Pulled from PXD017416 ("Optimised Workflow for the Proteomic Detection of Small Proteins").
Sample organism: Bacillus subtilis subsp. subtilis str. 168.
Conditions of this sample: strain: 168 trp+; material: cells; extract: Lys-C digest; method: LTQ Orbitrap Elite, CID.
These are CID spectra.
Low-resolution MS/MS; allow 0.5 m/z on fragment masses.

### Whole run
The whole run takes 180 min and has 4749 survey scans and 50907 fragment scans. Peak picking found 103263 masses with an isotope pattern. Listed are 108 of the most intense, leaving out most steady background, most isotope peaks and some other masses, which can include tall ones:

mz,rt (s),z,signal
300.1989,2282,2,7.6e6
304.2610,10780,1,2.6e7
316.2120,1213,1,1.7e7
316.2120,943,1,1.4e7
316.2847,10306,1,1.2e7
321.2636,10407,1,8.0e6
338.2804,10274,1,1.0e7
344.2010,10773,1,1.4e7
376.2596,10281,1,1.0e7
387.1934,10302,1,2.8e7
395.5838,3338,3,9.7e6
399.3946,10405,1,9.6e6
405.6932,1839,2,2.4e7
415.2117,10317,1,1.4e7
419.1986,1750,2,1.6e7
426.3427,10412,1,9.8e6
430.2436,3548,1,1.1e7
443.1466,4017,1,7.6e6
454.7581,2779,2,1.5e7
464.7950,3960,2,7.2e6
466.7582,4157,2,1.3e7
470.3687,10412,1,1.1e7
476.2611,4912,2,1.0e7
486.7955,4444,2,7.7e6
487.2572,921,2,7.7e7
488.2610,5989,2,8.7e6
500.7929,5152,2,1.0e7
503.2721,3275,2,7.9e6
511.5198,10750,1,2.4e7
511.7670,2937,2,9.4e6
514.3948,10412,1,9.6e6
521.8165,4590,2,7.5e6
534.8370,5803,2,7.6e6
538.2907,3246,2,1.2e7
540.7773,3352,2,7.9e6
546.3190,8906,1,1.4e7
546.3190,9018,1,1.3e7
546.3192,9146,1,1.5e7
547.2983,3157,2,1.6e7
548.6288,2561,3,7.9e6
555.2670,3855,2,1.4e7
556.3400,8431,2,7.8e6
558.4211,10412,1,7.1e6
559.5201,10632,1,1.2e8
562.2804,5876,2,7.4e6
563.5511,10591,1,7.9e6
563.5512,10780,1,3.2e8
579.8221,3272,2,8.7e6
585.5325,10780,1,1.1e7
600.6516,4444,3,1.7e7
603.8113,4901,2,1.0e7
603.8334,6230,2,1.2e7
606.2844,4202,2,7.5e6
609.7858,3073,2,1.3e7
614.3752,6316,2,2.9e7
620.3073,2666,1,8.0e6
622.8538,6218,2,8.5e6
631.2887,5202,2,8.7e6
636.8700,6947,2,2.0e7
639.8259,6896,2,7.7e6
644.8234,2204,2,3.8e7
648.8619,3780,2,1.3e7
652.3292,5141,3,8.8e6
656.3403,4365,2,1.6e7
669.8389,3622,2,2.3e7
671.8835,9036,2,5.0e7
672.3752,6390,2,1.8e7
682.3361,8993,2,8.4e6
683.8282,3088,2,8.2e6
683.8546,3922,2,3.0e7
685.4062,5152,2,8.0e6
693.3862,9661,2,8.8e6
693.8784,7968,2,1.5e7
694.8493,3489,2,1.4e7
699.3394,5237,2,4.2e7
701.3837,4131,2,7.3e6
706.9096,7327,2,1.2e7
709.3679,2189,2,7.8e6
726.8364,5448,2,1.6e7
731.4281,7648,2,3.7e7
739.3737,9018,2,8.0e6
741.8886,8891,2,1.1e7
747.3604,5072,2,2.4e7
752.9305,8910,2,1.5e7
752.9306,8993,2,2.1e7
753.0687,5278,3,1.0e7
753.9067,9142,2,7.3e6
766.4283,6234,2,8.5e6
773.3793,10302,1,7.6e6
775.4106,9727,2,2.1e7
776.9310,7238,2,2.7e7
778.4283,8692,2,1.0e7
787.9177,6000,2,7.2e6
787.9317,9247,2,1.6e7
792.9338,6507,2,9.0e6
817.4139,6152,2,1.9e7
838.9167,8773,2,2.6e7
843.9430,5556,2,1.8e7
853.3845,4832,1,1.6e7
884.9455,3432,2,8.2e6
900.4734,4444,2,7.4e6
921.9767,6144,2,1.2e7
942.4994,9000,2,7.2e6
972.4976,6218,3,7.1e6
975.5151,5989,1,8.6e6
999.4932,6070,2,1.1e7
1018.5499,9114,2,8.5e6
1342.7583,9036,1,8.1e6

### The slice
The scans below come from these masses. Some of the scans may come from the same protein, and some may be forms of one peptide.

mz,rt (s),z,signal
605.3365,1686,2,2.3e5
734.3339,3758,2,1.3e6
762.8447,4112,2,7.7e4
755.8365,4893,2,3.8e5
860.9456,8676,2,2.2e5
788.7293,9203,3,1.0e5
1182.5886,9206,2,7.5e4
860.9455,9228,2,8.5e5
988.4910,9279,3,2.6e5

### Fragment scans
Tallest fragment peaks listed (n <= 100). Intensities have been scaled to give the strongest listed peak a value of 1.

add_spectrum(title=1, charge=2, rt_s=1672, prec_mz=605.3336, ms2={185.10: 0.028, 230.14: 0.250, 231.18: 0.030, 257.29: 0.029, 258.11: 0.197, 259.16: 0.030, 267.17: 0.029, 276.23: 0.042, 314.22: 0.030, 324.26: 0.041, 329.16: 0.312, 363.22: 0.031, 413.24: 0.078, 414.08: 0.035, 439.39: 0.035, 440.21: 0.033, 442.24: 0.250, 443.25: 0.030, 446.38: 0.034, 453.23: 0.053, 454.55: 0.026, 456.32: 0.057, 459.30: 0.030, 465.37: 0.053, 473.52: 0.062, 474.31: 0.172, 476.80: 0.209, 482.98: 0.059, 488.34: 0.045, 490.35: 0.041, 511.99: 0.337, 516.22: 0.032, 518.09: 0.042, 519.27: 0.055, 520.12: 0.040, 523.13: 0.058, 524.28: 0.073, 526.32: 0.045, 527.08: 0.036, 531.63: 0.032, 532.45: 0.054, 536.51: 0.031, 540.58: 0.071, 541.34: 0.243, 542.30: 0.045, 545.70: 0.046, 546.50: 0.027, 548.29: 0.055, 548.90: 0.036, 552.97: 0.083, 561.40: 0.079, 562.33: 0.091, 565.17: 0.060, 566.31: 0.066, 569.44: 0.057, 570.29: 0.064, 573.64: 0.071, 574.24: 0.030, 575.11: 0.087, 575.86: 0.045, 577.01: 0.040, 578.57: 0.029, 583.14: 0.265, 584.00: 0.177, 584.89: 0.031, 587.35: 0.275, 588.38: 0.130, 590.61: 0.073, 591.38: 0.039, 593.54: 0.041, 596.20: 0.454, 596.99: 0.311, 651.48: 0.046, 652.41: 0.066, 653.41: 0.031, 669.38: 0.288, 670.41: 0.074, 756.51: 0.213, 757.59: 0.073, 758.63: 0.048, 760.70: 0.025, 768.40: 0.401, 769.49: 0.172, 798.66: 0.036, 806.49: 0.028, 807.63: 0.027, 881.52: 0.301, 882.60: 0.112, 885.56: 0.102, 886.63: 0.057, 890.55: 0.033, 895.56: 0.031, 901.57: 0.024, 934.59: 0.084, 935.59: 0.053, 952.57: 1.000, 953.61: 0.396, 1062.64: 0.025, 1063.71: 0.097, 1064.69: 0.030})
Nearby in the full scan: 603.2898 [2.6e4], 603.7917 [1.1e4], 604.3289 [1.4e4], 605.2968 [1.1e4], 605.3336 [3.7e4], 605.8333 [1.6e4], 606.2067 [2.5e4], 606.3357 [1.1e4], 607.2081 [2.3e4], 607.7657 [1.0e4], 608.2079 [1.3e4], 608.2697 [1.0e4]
Fragment matches: 276.23 y2, 413.24 y3, 768.40 y6, 881.52 y7, 952.57 y8, 476.80 y8(2+), 258.11 b2, 329.16 b3, 442.24 b4, 934.59 b8, 1063.71 b9, 230.14 a2, 541.34 b5 or y4, 669.38 y5 or b6, 596.20 parent-H2O(2+), 443.25 b4 isotope, 769.49 y6 isotope, 882.60 y7 isotope, 953.61 y8 isotope, 1064.69 b9 isotope
Candidate peptides: {"(+57.02)-TVALVQQHEK": "85%", "none of these": "15%"}

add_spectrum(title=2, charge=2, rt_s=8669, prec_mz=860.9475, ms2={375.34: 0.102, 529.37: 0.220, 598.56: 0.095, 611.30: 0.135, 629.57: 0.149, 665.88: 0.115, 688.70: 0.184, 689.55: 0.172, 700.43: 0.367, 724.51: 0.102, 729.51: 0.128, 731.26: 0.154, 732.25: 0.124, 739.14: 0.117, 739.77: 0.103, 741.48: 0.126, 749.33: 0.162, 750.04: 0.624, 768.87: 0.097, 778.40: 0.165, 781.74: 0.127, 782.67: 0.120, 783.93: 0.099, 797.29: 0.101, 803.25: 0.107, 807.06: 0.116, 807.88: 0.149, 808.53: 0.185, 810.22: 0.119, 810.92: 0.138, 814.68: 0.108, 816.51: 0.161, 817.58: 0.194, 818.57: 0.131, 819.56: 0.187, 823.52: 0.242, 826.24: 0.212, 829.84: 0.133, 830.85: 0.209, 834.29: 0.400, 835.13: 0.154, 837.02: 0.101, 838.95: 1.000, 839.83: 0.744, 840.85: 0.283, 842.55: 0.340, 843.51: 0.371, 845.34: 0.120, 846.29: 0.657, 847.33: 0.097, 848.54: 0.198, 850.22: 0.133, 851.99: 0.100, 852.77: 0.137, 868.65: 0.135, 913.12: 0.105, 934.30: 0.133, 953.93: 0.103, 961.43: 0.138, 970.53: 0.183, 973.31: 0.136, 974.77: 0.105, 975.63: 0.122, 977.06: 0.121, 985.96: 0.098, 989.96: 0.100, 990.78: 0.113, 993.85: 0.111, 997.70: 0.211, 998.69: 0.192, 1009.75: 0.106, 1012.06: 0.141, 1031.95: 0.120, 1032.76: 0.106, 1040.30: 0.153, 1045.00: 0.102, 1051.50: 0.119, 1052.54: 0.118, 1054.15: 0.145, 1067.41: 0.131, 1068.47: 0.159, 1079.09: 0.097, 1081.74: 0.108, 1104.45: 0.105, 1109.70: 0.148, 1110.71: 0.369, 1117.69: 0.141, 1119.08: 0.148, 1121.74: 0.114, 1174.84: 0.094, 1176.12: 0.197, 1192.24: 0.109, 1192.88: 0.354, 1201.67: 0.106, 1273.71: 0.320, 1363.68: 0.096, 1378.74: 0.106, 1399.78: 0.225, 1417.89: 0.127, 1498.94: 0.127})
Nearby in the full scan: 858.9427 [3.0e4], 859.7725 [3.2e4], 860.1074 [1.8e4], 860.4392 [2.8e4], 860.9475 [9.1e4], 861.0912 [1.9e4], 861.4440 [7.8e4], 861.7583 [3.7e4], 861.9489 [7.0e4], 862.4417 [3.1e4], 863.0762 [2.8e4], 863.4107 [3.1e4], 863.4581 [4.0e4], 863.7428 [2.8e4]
Fragment matches: 611.30 y6, 724.51 y7, 1192.88 y11, 529.37 b4, 868.65 b7, 997.70 b8, 1110.71 b9, 1273.71 b10, 1417.89 b12, 1399.78 b12-H2O, 851.99 parent-H2O(2+)
Candidate peptides: {"(+43.01)-IIMKPLEELYGSVEG": "90%"}

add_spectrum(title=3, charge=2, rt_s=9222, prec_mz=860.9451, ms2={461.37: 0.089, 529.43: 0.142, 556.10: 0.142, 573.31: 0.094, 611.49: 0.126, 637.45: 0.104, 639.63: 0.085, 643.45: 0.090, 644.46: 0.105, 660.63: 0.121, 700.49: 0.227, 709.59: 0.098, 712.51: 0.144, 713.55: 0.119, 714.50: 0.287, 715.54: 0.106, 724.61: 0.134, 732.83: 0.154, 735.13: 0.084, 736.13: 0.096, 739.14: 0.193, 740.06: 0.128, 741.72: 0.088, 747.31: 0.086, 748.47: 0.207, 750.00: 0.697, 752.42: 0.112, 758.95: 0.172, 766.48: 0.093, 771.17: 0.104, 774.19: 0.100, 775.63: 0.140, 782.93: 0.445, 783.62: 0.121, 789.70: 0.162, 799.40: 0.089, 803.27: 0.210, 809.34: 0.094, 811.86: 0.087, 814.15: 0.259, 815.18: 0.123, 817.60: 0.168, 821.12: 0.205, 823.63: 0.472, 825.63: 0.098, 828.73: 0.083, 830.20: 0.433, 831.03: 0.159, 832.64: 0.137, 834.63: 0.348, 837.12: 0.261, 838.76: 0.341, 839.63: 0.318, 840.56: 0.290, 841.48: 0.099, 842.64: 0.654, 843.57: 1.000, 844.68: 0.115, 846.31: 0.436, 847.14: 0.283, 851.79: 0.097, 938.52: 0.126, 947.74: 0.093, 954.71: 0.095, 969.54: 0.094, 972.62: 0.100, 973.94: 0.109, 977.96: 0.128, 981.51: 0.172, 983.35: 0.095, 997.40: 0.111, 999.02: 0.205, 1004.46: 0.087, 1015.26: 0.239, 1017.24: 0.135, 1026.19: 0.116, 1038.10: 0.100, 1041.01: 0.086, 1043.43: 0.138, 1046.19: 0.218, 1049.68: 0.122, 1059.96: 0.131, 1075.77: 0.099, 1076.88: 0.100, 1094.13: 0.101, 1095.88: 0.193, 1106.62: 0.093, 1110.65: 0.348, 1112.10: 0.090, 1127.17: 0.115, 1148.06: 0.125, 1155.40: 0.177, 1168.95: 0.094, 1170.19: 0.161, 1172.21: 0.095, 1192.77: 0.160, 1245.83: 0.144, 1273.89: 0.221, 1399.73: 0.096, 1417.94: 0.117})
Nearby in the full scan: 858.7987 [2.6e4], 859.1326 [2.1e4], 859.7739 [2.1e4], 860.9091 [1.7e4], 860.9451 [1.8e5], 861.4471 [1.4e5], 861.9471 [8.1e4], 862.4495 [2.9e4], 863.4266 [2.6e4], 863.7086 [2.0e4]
Same precursor as scan 2, but 9 min later. Recurring here: that scan's b4, b9, b10, b12, y6, y7 and y11.
Fragment matches: 611.49 y6, 724.61 y7, 1192.77 y11, 782.93 y14(2+), 529.43 b4, 1110.65 b9, 1273.89 b10, 1417.94 b12, 823.63 b14(2+)
Candidate peptides: {"(+43.01)-IIMKPLEELYGSVEG": "85%", "none of these": "15%"}

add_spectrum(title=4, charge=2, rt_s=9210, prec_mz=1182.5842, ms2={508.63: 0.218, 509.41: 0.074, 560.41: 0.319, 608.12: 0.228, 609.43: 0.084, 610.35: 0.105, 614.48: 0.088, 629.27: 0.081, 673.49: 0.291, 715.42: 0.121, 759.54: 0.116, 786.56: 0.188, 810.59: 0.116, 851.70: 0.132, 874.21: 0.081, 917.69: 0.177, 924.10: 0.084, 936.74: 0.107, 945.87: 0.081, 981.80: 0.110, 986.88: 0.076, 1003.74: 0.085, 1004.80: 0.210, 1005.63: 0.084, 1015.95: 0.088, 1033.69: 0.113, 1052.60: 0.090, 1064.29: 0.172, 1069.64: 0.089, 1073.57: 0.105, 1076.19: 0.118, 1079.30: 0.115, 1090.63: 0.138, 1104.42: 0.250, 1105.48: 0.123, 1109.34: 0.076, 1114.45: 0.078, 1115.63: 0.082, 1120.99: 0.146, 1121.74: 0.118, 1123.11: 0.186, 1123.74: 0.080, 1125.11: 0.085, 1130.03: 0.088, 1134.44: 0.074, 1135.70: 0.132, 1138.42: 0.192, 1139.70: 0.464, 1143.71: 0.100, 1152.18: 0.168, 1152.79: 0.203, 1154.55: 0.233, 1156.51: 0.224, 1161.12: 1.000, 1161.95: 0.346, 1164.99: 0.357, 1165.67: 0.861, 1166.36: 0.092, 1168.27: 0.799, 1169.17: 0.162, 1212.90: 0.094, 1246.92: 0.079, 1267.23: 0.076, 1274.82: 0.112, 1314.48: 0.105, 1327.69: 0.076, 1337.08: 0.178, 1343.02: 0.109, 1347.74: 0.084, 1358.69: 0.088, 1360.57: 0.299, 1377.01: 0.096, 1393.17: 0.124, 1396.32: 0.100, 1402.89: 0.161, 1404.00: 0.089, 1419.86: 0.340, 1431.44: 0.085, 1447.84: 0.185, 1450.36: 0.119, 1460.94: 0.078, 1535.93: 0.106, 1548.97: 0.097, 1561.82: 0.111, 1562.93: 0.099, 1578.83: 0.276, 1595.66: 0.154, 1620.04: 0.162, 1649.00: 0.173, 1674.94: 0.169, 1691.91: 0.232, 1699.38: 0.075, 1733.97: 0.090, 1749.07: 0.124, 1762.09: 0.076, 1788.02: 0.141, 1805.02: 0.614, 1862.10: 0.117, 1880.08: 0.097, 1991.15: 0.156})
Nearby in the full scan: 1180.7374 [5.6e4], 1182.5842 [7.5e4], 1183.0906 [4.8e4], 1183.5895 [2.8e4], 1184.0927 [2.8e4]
Fragment matches: 560.41 y5, 673.49 y6, 786.56 y7, 917.69 y8, 1004.80 y9, 1135.70 y10, 1419.86 y12, 1548.97 y13, 1620.04 y14, 810.59 y14(2+), 1749.07 y15, 1880.08 y16, 1073.57 b9, 1447.84 b12, 1578.83 b13, 1691.91 b14, 1805.02 b15, 1991.15 b17, 1561.82 b13-NH3, 1674.94 b14-NH3, 1788.02 b15-NH3, 1005.63 y9 isotope, 1562.93 b13-NH3 isotope
Candidate peptides: {"(+43.01)-ISQLMEAEQRMSMLIGELNK": "85%", "none of these": "15%"}

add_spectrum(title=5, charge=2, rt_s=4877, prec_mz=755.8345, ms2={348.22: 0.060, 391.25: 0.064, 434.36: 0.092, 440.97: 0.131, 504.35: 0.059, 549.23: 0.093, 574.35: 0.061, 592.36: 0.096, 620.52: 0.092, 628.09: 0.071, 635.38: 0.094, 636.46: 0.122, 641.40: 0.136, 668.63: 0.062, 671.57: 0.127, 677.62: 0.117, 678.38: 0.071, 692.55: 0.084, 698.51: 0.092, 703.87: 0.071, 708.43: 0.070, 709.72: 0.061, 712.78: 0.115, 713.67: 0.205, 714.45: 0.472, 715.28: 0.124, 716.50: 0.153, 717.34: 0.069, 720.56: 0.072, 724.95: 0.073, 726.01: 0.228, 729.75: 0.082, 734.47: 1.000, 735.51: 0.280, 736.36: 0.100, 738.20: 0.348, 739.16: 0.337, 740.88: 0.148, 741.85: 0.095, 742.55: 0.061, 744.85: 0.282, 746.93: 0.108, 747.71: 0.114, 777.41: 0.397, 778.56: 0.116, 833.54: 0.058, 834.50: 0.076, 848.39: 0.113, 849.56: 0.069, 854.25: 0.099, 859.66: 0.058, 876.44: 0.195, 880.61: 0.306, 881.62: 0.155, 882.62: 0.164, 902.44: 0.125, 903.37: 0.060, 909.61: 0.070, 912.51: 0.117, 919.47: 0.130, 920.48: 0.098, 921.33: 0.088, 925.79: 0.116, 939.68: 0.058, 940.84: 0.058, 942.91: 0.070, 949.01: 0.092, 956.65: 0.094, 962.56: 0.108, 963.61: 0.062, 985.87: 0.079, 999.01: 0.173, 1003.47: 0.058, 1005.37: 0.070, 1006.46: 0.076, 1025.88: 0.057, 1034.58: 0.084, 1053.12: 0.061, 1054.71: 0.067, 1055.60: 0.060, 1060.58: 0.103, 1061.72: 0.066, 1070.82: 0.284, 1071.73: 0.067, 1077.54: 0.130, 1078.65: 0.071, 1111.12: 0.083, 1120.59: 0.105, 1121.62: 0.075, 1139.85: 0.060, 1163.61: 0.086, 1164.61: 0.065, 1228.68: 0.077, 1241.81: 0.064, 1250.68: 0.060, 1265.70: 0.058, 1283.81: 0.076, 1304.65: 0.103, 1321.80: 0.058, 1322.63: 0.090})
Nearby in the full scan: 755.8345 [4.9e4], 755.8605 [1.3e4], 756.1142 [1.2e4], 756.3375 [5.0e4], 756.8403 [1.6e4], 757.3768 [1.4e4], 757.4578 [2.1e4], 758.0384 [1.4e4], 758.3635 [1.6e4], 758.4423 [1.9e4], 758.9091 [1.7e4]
Fragment matches: none made
Candidate peptides: none found

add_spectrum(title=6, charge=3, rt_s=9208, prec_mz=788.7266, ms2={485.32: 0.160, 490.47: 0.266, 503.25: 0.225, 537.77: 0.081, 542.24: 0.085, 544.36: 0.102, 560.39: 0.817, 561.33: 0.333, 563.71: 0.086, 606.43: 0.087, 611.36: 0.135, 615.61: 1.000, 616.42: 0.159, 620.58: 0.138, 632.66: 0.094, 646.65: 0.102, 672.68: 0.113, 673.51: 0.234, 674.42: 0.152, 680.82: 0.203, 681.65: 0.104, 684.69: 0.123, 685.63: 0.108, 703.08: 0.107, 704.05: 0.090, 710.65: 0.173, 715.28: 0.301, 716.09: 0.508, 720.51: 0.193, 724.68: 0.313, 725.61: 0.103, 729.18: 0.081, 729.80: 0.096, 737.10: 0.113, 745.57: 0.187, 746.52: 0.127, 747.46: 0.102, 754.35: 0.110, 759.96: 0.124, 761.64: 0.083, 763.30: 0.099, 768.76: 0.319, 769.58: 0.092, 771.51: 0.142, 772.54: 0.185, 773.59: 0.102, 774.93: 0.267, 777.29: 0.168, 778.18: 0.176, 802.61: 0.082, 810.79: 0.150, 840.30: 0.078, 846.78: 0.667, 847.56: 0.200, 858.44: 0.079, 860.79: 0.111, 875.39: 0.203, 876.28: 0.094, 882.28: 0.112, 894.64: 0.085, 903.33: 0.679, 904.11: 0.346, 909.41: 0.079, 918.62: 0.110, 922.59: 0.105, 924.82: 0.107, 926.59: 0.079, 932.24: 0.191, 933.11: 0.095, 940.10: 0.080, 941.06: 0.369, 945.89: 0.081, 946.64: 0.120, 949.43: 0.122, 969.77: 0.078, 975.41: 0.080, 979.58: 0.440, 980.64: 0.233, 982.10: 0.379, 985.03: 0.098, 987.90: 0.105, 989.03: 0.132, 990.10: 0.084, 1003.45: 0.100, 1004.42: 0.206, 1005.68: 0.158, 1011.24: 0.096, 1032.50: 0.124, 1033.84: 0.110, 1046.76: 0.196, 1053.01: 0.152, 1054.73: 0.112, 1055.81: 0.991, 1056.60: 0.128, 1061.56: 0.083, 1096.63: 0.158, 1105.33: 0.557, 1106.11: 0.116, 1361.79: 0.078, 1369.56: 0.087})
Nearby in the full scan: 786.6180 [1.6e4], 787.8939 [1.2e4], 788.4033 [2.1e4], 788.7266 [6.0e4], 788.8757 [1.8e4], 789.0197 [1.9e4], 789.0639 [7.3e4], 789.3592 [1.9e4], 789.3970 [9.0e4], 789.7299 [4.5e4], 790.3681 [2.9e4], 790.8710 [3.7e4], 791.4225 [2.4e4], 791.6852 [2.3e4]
The same neutral mass as scan 4, at another charge and at about the same time. Shared peaks include that scan's y5, y6, y9 and y14(2+).
Fragment matches: 503.25 y4, 560.39 y5, 673.51 y6, 1004.42 y9, 646.65 y11(2+), 710.65 y12(2+), 774.93 y13(2+), 810.79 y14(2+), 485.32 b4, 615.61 b10(2+), 680.82 b11(2+), 724.68 b12(2+), 846.78 b14(2+), 903.33 b15(2+), 561.33 y5 isotope
Candidate peptides: {"(+43.01)-ISQLMEAEQRMSMLIGELNK": "85%", "none of these": "15%"}

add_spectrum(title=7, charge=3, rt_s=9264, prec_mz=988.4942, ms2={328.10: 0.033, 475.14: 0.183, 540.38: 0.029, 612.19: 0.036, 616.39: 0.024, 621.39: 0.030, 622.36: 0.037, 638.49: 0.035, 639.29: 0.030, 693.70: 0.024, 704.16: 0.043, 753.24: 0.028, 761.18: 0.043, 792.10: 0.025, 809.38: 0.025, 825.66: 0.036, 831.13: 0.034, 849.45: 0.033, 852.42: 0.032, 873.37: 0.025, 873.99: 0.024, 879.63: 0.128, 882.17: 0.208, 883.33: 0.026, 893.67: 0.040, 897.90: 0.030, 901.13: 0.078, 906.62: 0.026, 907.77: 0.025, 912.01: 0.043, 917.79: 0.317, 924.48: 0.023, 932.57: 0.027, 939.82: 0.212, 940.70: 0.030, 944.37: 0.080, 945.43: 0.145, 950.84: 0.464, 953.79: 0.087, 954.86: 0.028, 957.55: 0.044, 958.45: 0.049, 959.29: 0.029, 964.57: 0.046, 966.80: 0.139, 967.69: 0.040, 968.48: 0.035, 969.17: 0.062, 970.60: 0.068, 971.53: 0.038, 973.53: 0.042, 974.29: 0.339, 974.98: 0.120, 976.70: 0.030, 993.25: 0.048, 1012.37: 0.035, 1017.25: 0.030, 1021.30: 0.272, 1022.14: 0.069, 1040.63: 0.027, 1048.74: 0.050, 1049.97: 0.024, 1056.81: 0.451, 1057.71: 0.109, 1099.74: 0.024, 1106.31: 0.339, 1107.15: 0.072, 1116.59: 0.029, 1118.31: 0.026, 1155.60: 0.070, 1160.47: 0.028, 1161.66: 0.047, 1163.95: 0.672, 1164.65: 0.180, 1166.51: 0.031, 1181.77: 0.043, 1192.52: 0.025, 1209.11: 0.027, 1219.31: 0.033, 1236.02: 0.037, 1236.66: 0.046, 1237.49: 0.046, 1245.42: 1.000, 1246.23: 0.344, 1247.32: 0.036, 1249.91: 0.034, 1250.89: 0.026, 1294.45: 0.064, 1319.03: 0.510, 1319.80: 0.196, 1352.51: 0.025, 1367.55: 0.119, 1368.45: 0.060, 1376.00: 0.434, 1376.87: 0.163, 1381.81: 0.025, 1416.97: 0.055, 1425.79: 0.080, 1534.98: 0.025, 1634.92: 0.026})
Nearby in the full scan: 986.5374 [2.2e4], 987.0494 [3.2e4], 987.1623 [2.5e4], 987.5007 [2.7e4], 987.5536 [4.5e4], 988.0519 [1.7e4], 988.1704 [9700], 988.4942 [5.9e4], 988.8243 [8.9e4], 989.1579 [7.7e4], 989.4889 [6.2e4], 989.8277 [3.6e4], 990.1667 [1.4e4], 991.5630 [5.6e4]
Fragment matches: 825.66 y14(2+), 882.17 y15(2+), 1056.81 y18(2+), 1106.31 y19(2+), 1163.95 y20(2+), 1245.42 y21(2+), 1319.03 y22(2+), 879.63 y22(3+), 1376.00 y23(2+), 917.79 y23(3+), 950.84 y24(3+), 328.10 b3, 475.14 b4, 753.24 b6, 852.42 b7, 939.82 y16(2+) or b24(3+), 1021.30 y17(2+) or b18(2+)
Candidate peptides: {"(+43.01)-AVNFYDVAYDLENALRGSEEFTRLK": "85%", "none of these": "15%"}

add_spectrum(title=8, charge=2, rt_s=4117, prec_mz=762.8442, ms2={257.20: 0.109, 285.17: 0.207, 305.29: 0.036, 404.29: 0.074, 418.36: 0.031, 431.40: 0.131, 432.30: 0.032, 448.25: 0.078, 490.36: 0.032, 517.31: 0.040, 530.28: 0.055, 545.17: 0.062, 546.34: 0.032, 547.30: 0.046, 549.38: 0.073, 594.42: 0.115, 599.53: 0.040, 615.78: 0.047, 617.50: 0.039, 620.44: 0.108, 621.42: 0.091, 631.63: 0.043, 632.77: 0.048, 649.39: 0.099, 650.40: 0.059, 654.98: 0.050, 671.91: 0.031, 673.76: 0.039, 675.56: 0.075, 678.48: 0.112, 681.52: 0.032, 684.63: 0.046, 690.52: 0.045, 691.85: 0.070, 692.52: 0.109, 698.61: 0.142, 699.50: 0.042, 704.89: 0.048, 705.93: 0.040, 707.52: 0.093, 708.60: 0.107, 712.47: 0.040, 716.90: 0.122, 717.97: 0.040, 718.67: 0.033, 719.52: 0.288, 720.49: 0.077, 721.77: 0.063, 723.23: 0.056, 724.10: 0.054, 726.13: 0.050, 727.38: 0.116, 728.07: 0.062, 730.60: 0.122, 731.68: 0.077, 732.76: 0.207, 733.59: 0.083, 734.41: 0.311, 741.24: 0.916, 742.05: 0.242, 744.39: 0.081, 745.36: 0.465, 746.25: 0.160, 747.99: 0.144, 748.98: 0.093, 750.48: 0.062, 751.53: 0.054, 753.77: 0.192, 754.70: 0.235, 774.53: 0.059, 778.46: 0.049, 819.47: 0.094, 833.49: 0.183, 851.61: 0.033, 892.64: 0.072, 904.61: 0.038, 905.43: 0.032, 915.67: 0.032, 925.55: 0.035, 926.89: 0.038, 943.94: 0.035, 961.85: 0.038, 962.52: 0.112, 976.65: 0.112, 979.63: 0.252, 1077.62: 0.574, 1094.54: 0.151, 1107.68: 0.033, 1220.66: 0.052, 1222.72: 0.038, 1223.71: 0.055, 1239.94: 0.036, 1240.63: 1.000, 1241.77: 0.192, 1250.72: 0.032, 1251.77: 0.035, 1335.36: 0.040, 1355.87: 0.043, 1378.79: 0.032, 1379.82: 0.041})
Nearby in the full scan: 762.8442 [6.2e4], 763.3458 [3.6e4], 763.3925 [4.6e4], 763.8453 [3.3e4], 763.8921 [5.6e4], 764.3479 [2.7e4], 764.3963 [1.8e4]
Fragment matches: 305.29 y3, 549.38 y5, 620.44 y6, 734.41 y7, 833.49 y8, 962.52 y9, 1077.62 y10, 1240.63 y11, 285.17 b2, 448.25 b3, 692.52 b5, 976.65 b8, 1220.66 b10, 1378.79 b12, 431.40 b3-NH3, 257.20 a2, 753.77 parent-H2O(2+), 432.30 b3-NH3 isotope, 1241.77 y11 isotope
Candidate peptides: {"(+57.02)-NLYDEVNADESAK": "40%", "none of these": "60%"}

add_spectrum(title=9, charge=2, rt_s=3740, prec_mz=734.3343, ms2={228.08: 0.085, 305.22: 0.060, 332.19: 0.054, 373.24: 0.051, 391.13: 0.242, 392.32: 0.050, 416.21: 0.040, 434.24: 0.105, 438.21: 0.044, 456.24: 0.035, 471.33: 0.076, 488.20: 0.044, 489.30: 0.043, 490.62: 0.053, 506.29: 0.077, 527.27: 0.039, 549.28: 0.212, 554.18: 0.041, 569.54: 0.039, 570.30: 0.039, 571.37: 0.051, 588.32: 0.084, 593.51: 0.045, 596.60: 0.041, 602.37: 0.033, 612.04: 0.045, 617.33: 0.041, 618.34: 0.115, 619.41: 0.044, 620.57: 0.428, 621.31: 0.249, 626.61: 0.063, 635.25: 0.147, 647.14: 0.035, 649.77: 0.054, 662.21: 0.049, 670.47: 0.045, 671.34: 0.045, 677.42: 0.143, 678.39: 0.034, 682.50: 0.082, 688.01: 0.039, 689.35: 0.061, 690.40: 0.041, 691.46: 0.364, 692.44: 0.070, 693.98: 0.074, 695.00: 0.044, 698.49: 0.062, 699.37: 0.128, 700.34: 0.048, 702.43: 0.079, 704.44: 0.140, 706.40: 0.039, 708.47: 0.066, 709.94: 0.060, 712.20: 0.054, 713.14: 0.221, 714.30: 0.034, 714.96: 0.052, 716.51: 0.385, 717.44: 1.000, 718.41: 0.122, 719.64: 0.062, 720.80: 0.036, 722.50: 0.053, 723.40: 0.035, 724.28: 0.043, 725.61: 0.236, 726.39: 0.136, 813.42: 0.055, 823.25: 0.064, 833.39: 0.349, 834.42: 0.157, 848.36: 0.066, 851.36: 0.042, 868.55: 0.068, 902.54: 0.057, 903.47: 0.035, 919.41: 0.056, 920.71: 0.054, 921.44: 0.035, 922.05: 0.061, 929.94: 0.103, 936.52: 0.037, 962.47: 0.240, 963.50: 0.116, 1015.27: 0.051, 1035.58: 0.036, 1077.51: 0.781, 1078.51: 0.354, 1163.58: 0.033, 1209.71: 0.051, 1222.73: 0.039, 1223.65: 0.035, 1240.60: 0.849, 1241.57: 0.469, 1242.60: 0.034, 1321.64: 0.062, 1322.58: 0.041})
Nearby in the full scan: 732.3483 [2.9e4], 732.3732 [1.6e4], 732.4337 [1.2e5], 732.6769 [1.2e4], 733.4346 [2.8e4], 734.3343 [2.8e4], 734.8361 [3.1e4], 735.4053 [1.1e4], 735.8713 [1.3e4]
Fragment matches: 305.22 y3, 434.24 y4, 549.28 y5, 833.39 y8, 962.47 y9, 1077.51 y10, 1240.60 y11, 677.42 y12(2+), 228.08 b2, 391.13 b3, 506.29 b4, 635.25 b5, 848.36 b7, 919.41 b8, 1163.58 b10, 1321.64 b12, 416.21 y4-H2O, 602.37 y6-H2O, 373.24 b3-H2O, 488.20 b4-H2O, 617.33 b5-H2O, 618.34 b5-NH3, 706.40 a6, 725.61 parent-H2O(2+), 392.32 b3 isotope, 619.41 b5-NH3 isotope, 834.42 y8 isotope, 963.50 y9 isotope, 1078.51 y10 isotope, 1241.57 y11 isotope, 1322.58 b12 isotope
Candidate peptides: {"NLYDEVNADESAK": "99%"}

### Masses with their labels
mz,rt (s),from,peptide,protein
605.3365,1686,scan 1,(+57.02)-TVALVQQHEK,yheA
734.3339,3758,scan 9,NLYDEVNADESAK,yheA
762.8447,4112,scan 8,(+57.02)-NLYDEVNADESAK (only a guess),"yheA, if the peptide is right"
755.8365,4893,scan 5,not assigned,-
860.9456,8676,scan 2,(+43.01)-IIMKPLEELYGSVEG,yheA
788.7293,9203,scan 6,(+43.01)-ISQLMEAEQRMSMLIGELNK,yheA
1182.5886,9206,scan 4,(+43.01)-ISQLMEAEQRMSMLIGELNK,yheA
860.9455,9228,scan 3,(+43.01)-IIMKPLEELYGSVEG,yheA
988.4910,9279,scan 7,(+43.01)-AVNFYDVAYDLENALRGSEEFTRLK,yheA

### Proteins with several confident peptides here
- Scans 1, 2, 3, 4, 6, 7 and 9: 5 peptides of UPF0342 protein YheA (yheA, O07542). These scans cover residues 2-39 and 73-117 of its 117 residues. Scan 8 may belong here too.